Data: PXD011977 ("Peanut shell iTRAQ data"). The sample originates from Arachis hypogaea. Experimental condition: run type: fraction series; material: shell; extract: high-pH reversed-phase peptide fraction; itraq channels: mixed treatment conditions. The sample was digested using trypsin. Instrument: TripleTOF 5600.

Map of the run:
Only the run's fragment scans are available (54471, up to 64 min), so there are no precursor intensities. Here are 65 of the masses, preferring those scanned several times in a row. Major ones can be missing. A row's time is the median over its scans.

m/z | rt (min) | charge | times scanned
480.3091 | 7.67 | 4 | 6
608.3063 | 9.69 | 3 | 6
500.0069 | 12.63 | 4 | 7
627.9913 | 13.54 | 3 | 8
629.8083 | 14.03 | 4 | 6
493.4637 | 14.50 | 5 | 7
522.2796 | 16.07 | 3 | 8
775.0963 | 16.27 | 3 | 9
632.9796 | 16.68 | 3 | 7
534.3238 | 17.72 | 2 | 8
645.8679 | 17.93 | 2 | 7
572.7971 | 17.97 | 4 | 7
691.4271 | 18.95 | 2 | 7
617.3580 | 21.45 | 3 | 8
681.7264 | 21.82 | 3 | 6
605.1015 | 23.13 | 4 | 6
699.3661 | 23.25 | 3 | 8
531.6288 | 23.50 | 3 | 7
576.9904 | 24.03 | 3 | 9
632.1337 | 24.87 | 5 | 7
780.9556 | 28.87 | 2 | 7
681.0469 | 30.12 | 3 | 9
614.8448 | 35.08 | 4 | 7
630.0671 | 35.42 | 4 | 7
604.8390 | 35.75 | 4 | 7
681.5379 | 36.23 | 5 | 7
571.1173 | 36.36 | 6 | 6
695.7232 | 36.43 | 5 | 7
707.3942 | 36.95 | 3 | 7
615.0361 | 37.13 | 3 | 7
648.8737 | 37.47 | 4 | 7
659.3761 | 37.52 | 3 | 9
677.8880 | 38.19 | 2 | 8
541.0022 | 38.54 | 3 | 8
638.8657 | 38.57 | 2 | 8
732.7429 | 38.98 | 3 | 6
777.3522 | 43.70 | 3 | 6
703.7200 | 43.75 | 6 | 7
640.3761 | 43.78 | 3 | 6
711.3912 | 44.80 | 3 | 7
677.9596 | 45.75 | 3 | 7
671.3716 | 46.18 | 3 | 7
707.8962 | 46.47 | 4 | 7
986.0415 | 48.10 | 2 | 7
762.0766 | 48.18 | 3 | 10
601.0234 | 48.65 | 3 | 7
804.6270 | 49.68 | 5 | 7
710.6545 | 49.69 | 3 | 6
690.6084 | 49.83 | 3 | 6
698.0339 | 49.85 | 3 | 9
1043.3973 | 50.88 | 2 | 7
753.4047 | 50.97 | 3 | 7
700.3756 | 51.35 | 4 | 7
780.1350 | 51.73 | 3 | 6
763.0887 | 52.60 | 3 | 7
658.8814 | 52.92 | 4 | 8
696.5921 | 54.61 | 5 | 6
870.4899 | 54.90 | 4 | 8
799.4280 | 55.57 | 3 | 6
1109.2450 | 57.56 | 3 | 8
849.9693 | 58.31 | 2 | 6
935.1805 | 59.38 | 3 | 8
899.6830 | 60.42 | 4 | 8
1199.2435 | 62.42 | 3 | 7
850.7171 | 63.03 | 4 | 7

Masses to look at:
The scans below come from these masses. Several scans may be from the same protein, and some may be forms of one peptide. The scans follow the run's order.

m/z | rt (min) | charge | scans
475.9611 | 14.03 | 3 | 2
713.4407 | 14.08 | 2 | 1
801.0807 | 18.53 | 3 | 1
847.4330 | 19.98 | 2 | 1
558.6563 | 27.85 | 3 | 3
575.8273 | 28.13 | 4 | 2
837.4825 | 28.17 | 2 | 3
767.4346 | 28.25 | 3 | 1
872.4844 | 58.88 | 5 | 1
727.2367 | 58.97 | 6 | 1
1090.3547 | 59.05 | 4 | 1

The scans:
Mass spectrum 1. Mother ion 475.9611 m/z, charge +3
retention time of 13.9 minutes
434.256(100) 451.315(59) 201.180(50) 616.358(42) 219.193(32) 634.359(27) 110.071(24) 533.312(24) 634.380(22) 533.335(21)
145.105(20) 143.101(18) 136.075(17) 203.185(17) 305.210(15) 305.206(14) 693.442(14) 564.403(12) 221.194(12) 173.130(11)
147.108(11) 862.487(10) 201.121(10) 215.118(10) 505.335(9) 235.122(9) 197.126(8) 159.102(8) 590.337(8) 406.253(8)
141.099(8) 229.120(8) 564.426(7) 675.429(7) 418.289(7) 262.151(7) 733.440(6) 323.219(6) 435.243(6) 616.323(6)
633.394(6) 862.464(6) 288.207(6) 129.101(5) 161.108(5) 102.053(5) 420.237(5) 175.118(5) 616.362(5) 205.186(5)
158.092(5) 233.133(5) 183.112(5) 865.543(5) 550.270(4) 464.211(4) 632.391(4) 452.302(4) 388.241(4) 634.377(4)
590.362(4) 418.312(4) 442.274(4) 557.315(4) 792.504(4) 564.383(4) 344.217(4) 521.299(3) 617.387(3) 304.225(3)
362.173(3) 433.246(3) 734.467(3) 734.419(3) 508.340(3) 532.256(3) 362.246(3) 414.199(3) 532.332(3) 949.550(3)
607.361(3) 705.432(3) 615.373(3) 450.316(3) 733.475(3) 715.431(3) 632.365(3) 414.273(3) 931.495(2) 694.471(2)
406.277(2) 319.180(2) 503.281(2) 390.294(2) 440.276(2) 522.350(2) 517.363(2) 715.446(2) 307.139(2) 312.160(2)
Peak identities: 451.315 = y1, 564.403 = y2, 693.442 = y3, 792.504 = y4, 434.256 = b1, 634.377 = b3, 733.440 = b4, 862.487 = b5, 675.429 = y3-H2O, 388.241 = y4-NH3++, 616.362 = b3-H2O, 715.431 = b4-H2O, 406.253 = a1, 505.335 = a2, 305.210 = whole tag
Proposed peptide: [iTRAQ8plex]-EVTVELK[iTRAQ8plex], probability 0.95
Protein: Sm domain-containing protein (Ahy_B06g080070, A0A444YH01)

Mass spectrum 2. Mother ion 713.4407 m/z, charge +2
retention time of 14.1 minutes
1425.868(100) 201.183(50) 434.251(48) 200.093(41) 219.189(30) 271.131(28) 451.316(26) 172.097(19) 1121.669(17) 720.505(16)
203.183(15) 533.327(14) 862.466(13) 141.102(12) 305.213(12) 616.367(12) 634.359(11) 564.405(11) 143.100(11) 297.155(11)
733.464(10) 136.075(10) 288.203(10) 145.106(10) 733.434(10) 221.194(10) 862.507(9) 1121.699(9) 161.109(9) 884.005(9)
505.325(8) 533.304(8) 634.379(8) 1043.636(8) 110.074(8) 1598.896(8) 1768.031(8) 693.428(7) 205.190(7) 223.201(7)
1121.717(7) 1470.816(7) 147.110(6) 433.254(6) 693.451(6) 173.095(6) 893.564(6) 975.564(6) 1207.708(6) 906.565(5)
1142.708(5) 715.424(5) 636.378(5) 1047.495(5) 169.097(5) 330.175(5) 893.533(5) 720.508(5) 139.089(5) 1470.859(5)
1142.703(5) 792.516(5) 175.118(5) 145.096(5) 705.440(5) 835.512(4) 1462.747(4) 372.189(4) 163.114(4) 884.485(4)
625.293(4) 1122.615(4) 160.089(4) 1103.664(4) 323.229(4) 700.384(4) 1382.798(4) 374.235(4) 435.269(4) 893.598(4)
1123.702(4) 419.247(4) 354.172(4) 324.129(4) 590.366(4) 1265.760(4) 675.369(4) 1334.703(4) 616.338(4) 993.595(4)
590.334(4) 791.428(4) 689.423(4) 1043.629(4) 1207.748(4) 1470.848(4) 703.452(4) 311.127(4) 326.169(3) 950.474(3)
The same neutral mass as scan 1, at another charge and at about the same time. Shared peaks include that scan's b1, b3, b4, y1, y2, y3 and y4.
Peak identities: 451.316 = y1, 564.405 = y2, 693.451 = y3, 792.516 = y4, 893.564 = y5, 434.251 = b1, 533.327 = b2, 634.379 = b3, 733.434 = b4, 862.466 = b5, 975.564 = b6, 616.367 = b3-H2O, 715.424 = b4-H2O, 505.325 = a2, 305.213 = whole tag
Proposed peptide: [iTRAQ8plex]-EVTVELK[iTRAQ8plex], probability 0.99
Protein: Sm domain-containing protein (Ahy_B06g080070, A0A444YH01)

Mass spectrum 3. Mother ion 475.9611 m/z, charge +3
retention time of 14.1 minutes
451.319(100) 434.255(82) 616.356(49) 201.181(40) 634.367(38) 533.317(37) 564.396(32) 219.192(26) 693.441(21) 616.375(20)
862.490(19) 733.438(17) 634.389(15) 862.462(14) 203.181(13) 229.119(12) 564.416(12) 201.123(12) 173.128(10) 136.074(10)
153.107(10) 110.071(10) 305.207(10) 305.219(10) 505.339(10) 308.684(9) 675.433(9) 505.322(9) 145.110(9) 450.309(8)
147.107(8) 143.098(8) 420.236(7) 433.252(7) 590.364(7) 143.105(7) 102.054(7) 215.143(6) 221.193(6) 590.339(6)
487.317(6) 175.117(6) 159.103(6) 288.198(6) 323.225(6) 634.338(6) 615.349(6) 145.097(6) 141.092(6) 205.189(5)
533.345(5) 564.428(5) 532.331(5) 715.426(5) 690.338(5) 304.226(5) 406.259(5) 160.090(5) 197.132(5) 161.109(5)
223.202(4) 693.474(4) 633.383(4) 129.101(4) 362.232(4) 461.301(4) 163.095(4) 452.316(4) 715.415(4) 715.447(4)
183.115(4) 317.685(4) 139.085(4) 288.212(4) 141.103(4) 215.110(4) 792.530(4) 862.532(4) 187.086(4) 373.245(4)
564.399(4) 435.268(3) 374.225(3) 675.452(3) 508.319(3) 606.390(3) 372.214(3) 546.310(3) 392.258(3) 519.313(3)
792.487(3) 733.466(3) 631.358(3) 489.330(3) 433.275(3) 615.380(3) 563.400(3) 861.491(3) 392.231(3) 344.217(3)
Same precursor as scan 1 and at about the same time. The peaks in common include scan 1's b1, b3, b4, b5, y1, y2 and y3.
Peak identities: 451.319 = y1, 564.399 = y2, 693.441 = y3, 434.255 = b1, 533.317 = b2, 634.367 = b3, 733.438 = b4, 862.490 = b5, 675.433 = y3-H2O, 616.356 = b3-H2O, 715.426 = b4-H2O, 406.259 = a1, 505.322 = a2, 102.054 = immonium E
Proposed peptide: [iTRAQ8plex]-EVTVELK[iTRAQ8plex], probability 0.98
Protein: Sm domain-containing protein (Ahy_B06g080070, A0A444YH01)

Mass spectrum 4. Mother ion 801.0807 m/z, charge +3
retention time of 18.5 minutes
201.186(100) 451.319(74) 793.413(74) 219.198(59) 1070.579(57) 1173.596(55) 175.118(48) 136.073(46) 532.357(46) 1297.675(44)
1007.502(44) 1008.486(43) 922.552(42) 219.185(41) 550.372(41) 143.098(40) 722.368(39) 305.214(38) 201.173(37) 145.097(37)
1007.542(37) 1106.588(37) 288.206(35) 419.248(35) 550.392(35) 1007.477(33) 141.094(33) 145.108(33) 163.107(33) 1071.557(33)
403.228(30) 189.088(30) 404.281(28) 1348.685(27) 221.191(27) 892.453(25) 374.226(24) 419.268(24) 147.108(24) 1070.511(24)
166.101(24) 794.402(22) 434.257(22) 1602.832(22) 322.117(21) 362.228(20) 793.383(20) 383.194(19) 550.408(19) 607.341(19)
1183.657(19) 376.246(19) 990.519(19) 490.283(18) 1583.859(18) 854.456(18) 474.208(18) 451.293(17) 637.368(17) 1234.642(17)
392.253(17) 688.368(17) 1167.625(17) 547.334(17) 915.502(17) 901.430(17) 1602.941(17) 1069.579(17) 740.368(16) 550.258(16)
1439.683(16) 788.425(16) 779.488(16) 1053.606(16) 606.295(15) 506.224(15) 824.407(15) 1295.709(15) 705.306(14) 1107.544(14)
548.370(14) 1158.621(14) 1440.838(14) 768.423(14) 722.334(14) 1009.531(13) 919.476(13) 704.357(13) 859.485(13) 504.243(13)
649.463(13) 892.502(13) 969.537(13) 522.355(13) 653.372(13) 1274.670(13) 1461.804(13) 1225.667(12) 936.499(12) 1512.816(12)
Peak identities: 451.319 = y1, 550.392 = y2, 649.463 = y3, 922.552 = y6, 1053.606 = y7, 1167.625 = y8, 1295.709 = y9, 392.253 = b1, 607.341 = b3, 722.368 = b4, 793.413 = b5, 892.453 = b6, 1007.502 = b7, 1106.588 = b8, 1234.642 = b9, 1348.685 = b10, 704.357 = b4-H2O, 305.214 = whole tag
Proposed peptide: [iTRAQ8plex]-SNTDAVDVQNMGSEVVK[iTRAQ8plex], probability 0.90
Protein: Proton pump-interactor (Ahy_A10g046850, A0A445B0V3)

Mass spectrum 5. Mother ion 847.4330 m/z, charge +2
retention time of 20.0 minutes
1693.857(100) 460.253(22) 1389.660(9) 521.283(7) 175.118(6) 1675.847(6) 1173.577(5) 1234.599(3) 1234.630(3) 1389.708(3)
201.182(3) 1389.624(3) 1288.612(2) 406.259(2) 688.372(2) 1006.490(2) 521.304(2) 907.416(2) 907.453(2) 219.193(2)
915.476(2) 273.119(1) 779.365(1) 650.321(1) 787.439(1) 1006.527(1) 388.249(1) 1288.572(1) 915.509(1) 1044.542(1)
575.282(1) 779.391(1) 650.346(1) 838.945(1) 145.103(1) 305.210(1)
Peak identities: 175.118 = y1, 460.253 = y4, 575.282 = y5, 688.372 = y6, 787.439 = y7, 915.476 = y8, 1044.542 = y9, 1173.577 = y10, 1288.612 = y11, 406.259 = b1, 521.283 = b2, 650.321 = b3, 779.365 = b4, 907.416 = b5, 1006.490 = b6, 1234.599 = b8, 273.119 = y2-NH3, 1693.857 = parent, 305.210 = whole tag
Proposed peptide: [iTRAQ8plex]-TDEEQVIDGLDR, probability 0.99
Protein: peptidylprolyl isomerase (Ahy_A04g019835, A0A445DGU8)

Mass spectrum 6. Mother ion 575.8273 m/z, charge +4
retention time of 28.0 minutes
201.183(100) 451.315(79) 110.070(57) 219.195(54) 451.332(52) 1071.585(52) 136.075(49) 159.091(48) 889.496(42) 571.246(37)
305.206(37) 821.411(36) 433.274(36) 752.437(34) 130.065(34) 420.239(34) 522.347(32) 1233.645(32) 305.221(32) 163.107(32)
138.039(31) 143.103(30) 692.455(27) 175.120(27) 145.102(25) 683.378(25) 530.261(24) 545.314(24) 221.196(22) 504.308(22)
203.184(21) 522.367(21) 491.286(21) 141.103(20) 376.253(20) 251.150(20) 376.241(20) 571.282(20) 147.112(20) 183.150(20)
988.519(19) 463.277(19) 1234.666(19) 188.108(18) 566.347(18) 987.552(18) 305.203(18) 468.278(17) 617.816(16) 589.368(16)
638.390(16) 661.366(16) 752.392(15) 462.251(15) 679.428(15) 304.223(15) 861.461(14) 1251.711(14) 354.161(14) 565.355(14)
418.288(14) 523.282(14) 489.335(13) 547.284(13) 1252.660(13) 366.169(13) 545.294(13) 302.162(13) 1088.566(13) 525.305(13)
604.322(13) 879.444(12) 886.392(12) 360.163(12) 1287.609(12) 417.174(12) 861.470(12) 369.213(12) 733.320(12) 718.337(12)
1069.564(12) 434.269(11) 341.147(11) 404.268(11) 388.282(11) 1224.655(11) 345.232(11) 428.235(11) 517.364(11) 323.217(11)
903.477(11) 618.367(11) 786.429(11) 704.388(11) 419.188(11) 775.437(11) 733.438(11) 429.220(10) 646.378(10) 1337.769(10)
Peak identities: 451.315 = y1, 565.355 = y2, 468.278 = b1, 525.305 = b2, 638.390 = b3, 752.437 = b4, 889.496 = b5, 545.294 = b7++, 1252.660 = b8, 683.378 = b9++, 1071.585 = b7-H2O, 1234.666 = b8-H2O, 491.286 = int(TYLI), 110.070 = immonium H, 136.075 = immonium Y
Proposed peptide: [iTRAQ8plex]-YGLNHVTYLIEQNK[iTRAQ8plex], probability 0.99
Protein: RING-type domain-containing protein (Ahy_A03g016481, A0A445E3E9)

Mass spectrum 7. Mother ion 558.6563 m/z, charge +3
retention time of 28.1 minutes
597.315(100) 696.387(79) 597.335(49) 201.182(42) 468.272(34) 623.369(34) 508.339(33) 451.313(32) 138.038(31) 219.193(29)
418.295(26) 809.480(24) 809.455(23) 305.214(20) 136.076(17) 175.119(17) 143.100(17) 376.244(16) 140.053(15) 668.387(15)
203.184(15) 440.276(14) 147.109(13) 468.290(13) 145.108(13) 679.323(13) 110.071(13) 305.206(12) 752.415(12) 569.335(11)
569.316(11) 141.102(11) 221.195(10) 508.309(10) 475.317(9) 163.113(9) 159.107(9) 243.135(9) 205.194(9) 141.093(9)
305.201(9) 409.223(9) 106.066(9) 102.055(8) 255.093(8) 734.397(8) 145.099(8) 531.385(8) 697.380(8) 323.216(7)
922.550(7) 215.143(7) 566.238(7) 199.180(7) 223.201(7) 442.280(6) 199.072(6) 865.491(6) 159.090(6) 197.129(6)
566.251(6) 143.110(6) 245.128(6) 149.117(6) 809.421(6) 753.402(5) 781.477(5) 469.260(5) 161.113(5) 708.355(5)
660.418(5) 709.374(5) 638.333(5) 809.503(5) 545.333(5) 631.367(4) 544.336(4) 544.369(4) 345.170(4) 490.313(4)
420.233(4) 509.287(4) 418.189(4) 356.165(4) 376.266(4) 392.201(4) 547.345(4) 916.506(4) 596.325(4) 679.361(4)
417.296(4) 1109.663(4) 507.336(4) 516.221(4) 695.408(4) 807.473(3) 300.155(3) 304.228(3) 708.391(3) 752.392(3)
Peak identities: 451.313 = y1, 508.339 = y2, 623.369 = y3, 752.415 = y4, 865.491 = y5, 468.272 = b1, 597.315 = b2, 696.387 = b3, 809.480 = b4, 922.550 = b5, 734.397 = y4-H2O, 440.276 = a1, 569.316 = a2, 668.387 = a3, 781.477 = a4, 102.055 = immonium E, 136.076 = immonium Y, 305.214 = whole tag
Proposed peptide: [iTRAQ8plex]-YEVLLEDGK[iTRAQ8plex], probability 0.99
Protein: peptidylprolyl isomerase (Ahy_A04g019835, A0A445DGU8)

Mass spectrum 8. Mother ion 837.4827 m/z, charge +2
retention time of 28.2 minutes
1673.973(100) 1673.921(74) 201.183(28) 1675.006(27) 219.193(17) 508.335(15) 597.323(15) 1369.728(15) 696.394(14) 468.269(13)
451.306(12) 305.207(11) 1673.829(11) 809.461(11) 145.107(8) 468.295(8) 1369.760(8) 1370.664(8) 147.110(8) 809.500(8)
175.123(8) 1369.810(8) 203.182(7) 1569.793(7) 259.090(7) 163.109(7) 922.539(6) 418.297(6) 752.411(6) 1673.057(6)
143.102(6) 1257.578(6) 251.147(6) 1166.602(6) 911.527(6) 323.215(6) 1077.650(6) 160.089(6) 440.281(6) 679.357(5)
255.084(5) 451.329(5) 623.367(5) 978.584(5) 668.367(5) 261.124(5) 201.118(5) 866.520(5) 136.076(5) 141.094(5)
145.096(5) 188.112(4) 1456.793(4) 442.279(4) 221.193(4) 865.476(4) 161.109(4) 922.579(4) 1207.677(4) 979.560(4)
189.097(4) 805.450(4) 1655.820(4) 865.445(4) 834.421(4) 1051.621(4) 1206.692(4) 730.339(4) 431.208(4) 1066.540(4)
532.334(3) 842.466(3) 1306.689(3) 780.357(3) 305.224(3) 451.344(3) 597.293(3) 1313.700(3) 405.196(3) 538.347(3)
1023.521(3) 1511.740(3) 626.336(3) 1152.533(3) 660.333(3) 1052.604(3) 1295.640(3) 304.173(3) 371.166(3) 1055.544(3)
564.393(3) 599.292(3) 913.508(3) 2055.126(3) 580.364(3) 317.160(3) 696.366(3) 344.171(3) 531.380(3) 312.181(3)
The same neutral mass as scan 7, in a different charge state and at about the same time. The peaks in common include that scan's b2, b3, b4, b5, y2, y3, y4 and y5.
Peak identities: 508.335 = y2, 623.367 = y3, 752.411 = y4, 865.476 = y5, 978.584 = y6, 1077.650 = y7, 1206.692 = y8, 468.269 = b1, 597.323 = b2, 696.394 = b3, 809.461 = b4, 922.539 = b5, 1166.602 = b7, 440.281 = a1, 136.076 = immonium Y
Proposed peptide: [iTRAQ8plex]-YEVLLEDGK[iTRAQ8plex], probability 0.99
Protein: peptidylprolyl isomerase (Ahy_A04g019835, A0A445DGU8)

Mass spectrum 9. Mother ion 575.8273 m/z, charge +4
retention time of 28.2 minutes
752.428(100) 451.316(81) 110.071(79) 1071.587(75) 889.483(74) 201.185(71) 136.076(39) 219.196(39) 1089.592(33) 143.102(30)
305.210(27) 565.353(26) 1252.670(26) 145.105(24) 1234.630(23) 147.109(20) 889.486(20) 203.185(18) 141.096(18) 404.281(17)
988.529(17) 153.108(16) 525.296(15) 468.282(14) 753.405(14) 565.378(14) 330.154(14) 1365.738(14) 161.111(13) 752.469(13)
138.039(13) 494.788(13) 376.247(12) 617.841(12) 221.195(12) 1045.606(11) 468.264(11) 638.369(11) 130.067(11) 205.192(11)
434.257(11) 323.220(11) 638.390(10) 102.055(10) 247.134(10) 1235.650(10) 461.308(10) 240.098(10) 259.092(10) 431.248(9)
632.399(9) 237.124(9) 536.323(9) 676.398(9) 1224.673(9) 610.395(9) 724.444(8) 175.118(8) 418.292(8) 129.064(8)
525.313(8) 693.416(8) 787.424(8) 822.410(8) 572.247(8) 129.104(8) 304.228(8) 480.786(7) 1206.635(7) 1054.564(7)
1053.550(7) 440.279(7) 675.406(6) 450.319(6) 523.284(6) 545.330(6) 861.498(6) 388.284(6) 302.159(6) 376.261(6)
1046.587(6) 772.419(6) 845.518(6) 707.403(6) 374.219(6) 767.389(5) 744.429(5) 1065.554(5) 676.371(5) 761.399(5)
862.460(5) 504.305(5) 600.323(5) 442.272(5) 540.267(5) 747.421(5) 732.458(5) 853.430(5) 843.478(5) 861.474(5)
The same precursor as scan 6 and at about the same time. Recurring here: scan 6's b1, b2, b3, b4, b5, b8, y1 and y2.
Peak identities: 451.316 = y1, 565.353 = y2, 693.416 = y3, 468.282 = b1, 525.296 = b2, 638.390 = b3, 752.428 = b4, 889.483 = b5, 494.788 = b6++, 1089.592 = b7, 1252.670 = b8, 1365.738 = b9, 675.406 = y3-H2O, 676.398 = y3-NH3, 1071.587 = b7-H2O, 1234.630 = b8-H2O, 1235.650 = b8-NH3, 617.841 = b8-H2O++, 440.279 = a1, 610.395 = a3, 1224.673 = a8, 102.055 = immonium E, 110.071 = immonium H, 136.076 = immonium Y, 305.210 = whole tag
Proposed peptide: [iTRAQ8plex]-YGLNHVTYLIEQNK[iTRAQ8plex], probability 0.99
Protein: RING-type domain-containing protein (Ahy_A03g016481, A0A445E3E9)

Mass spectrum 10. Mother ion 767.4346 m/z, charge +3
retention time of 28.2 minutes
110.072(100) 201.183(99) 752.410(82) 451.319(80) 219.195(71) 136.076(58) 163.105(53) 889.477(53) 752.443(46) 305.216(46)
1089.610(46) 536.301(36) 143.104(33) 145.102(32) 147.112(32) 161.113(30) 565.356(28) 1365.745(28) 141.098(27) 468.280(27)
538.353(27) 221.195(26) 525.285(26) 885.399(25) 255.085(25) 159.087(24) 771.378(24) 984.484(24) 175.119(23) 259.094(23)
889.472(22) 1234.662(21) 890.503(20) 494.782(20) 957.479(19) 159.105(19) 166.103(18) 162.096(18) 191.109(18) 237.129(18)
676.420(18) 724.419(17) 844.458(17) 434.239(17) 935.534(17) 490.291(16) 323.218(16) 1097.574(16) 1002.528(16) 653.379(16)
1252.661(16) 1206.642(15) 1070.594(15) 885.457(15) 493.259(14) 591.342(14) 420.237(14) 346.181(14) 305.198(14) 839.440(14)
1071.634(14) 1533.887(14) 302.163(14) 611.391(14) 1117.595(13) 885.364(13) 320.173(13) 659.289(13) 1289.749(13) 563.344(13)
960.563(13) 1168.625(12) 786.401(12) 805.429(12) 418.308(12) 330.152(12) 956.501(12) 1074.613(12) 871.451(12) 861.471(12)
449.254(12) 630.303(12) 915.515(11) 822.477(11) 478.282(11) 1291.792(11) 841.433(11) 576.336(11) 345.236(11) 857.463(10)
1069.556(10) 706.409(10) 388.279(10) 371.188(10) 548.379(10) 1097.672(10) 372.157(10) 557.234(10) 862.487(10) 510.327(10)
Same neutral mass as scan 6, at another charge and at about the same time. Shared peaks include scan 6's b1, b5, b8, y1 and y2.
Peak identities: 451.319 = y1, 565.356 = y2, 822.477 = y4, 935.534 = y5, 706.409 = y9++, 468.280 = b1, 752.410 = b4, 889.477 = b5, 494.782 = b6++, 1089.610 = b7, 1252.661 = b8, 1365.745 = b9, 805.429 = y4-NH3, 536.301 = b7-H2O++, 1234.662 = b8-H2O, 110.072 = immonium H, 136.076 = immonium Y
Proposed peptide: [iTRAQ8plex]-YGLNHVTYLIEQNK[iTRAQ8plex], probability 0.99
Protein: RING-type domain-containing protein (Ahy_A03g016481, A0A445E3E9)

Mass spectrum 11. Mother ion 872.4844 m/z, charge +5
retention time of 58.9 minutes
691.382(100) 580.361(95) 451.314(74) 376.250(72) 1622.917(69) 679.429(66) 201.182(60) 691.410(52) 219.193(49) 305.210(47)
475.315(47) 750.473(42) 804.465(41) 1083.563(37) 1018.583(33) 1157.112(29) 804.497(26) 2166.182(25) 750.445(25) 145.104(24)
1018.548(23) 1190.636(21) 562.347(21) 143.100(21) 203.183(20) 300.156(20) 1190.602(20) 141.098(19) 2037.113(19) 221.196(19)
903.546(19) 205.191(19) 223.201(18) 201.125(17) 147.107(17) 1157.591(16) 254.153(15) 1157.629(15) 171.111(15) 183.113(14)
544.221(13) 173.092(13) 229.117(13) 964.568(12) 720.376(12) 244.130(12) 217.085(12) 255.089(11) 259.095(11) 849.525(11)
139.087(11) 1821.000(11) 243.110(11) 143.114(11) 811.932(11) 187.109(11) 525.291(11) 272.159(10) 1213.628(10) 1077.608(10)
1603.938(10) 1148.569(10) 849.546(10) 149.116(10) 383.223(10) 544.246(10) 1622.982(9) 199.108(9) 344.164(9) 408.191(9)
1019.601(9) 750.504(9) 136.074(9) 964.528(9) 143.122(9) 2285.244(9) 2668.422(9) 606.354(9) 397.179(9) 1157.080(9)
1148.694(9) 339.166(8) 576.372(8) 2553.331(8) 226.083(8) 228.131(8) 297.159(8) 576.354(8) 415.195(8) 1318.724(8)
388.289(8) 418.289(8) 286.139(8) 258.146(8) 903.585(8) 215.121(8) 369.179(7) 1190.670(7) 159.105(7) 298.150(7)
Peak identities: 451.314 = y1, 580.361 = y2, 679.429 = y3, 750.473 = y4, 849.525 = y5, 964.568 = y6, 1148.694 = y8, 376.250 = b1, 475.315 = b2, 576.372 = b3, 691.382 = b4, 804.465 = b5, 903.546 = b6, 1018.583 = b7, 1190.636 = b9, 1622.917 = b10, 1821.000 = b12, 2037.113 = b14, 1083.563 = b15++, 1157.112 = b16++, 1213.628 = b17++, 2668.422 = b19, 562.347 = y2-H2O, 173.092 = int(TA), 183.113 = int(VT-H2O), 199.108 = int(PT), 201.125 = int(VT), 229.117 = int(DI), 243.110 = int(QN), 244.130 = int(TAA), 254.153 = int(LSA-H2O), 258.146 = int(SAV), 259.095 = int(EE), 272.159 = int(LSA), 286.139 = int(PTS), 300.156 = int(ALD), 305.210 = whole tag
Proposed peptide: [iTRAQ8plex]-AVTDIVDGDK[iTRAQ8plex]PTSEEFLQNLSAVTAALDVAVEK[iTRAQ8plex], probability 0.99
Protein: Nucleoside phosphorylase domain-containing protein (Ahy_A08g038018, A0A445BSI7)

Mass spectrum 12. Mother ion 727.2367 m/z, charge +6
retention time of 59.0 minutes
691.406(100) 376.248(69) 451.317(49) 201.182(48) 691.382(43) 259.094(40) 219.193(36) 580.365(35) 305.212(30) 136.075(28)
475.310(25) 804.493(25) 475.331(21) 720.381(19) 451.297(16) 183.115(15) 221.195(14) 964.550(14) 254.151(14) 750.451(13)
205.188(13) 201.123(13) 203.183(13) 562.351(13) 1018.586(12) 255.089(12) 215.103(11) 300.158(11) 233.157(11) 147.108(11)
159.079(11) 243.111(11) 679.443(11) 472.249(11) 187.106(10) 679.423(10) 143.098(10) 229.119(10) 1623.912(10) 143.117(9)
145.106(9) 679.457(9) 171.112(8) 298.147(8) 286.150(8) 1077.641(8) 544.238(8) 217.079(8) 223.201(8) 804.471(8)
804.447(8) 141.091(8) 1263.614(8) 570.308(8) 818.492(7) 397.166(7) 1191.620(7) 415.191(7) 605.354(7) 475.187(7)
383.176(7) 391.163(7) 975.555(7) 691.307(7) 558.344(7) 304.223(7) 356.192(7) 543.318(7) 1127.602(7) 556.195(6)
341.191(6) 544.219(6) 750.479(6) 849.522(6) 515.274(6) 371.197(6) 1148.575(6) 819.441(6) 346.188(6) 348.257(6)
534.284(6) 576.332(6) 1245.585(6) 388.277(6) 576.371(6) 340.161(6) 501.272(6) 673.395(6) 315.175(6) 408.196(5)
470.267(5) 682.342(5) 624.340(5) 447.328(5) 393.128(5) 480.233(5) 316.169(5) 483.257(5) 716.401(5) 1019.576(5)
The same neutral mass as scan 11, in a different charge state and at about the same time. Recurring here: scan 11's b5, b7, y1, y2, y3, y4, y5 and y6.
Peak identities: 451.317 = y1, 580.365 = y2, 679.423 = y3, 750.479 = y4, 849.522 = y5, 964.550 = y6, 1077.641 = y7, 376.248 = b1, 475.310 = b2, 576.371 = b3, 691.382 = b4, 804.471 = b5, 1018.586 = b7, 562.351 = y2-H2O, 558.344 = b3-H2O, 673.395 = b4-H2O, 1148.575 = b16-NH3++, 348.257 = a1, 447.328 = a2, 356.192 = int(LQN), 544.219 = int(PTSEE), 605.354 = int(GDK[iTRAQ8plex]), 720.381 = int(DGDK[iTRAQ8plex]), 305.212 = whole tag
Proposed peptide: [iTRAQ8plex]-AVTDIVDGDK[iTRAQ8plex]PTSEEFLQNLSAVTAALDVAVEK[iTRAQ8plex], probability 0.90
Protein: Nucleoside phosphorylase domain-containing protein (Ahy_A08g038018, A0A445BSI7)

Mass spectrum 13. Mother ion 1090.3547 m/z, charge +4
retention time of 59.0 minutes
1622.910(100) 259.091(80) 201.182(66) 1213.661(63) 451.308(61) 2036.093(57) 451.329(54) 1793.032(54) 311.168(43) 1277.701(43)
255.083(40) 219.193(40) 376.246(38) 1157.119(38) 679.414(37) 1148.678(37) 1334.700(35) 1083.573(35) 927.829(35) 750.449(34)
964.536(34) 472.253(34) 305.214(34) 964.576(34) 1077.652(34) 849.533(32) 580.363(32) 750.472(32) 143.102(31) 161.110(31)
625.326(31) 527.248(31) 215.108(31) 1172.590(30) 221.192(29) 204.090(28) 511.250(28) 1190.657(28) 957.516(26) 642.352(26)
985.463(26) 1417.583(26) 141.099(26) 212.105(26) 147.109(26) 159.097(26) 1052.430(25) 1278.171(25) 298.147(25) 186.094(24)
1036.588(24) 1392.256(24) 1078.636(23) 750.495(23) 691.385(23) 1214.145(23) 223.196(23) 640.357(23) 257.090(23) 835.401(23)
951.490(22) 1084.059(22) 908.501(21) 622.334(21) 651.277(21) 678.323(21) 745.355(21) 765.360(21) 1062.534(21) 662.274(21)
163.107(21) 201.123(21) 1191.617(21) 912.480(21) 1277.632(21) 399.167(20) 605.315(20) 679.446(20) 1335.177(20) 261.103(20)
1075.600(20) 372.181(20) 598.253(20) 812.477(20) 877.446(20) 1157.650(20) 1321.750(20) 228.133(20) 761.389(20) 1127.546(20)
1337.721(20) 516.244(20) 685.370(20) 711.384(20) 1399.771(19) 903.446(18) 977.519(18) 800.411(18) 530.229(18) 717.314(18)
Same neutral mass as scan 11, at another charge and at about the same time. Shared peaks include that scan's b10, b15++, b16++, y2, y4, y5, y6 and y8.
Peak identities: 580.363 = y2, 750.472 = y4, 849.533 = y5, 964.576 = y6, 1077.652 = y7, 1148.678 = y8, 376.246 = b1, 691.385 = b4, 1075.600 = b8, 1622.910 = b10, 1083.573 = b15++, 1157.119 = b16++, 1213.661 = b17++, 1277.701 = b18++, 1334.700 = b19++, 1172.590 = b9-H2O, 305.214 = whole tag
Proposed peptide: [iTRAQ8plex]-AVTDIVDGDK[iTRAQ8plex]PTSEEFLQNLSAVTAALDVAVEK[iTRAQ8plex], probability 0.90
Protein: Nucleoside phosphorylase domain-containing protein (Ahy_A08g038018, A0A445BSI7)

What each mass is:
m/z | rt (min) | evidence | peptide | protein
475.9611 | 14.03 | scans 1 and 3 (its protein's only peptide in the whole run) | [iTRAQ8plex]-EVTVELK[iTRAQ8plex] | Sm domain-containing protein (A0A444YH01) (rests on one peptide)
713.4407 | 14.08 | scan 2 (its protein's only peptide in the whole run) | [iTRAQ8plex]-EVTVELK[iTRAQ8plex] | Sm domain-containing protein (A0A444YH01) (rests on one peptide)
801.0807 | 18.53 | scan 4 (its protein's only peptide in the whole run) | [iTRAQ8plex]-SNTDAVDVQNMGSEVVK[iTRAQ8plex] | Proton pump-interactor (A0A445B0V3) (rests on one peptide)
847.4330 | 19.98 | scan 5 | [iTRAQ8plex]-TDEEQVIDGLDR | peptidylprolyl isomerase (A0A445DGU8)
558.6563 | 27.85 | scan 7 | [iTRAQ8plex]-YEVLLEDGK[iTRAQ8plex] | peptidylprolyl isomerase (A0A445DGU8)
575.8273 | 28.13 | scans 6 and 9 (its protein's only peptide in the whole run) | [iTRAQ8plex]-YGLNHVTYLIEQNK[iTRAQ8plex] | RING-type domain-containing protein (A0A445E3E9) (rests on one peptide)
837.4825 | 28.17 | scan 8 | [iTRAQ8plex]-YEVLLEDGK[iTRAQ8plex] | peptidylprolyl isomerase (A0A445DGU8)
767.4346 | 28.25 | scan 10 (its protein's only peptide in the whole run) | [iTRAQ8plex]-YGLNHVTYLIEQNK[iTRAQ8plex] | RING-type domain-containing protein (A0A445E3E9) (rests on one peptide)
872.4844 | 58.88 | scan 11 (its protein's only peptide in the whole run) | [iTRAQ8plex]-AVTDIVDGDK[iTRAQ8plex]PTSEEFLQNLSAVTAALDVAVEK[iTRAQ8plex] | Nucleoside phosphorylase domain-containing protein (A0A445BSI7) (rests on one peptide)
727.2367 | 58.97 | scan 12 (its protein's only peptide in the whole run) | [iTRAQ8plex]-AVTDIVDGDK[iTRAQ8plex]PTSEEFLQNLSAVTAALDVAVEK[iTRAQ8plex] | Nucleoside phosphorylase domain-containing protein (A0A445BSI7) (rests on one peptide)
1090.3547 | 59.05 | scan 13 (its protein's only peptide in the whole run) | [iTRAQ8plex]-AVTDIVDGDK[iTRAQ8plex]PTSEEFLQNLSAVTAALDVAVEK[iTRAQ8plex] | Nucleoside phosphorylase domain-containing protein (A0A445BSI7) (rests on one peptide)

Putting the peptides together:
- Scans 5, 7 and 8: 2 peptides of peptidylprolyl isomerase (Ahy_A04g019835, A0A445DGU8). These scans cover residues 179-187 and 320-331 of its 550 residues.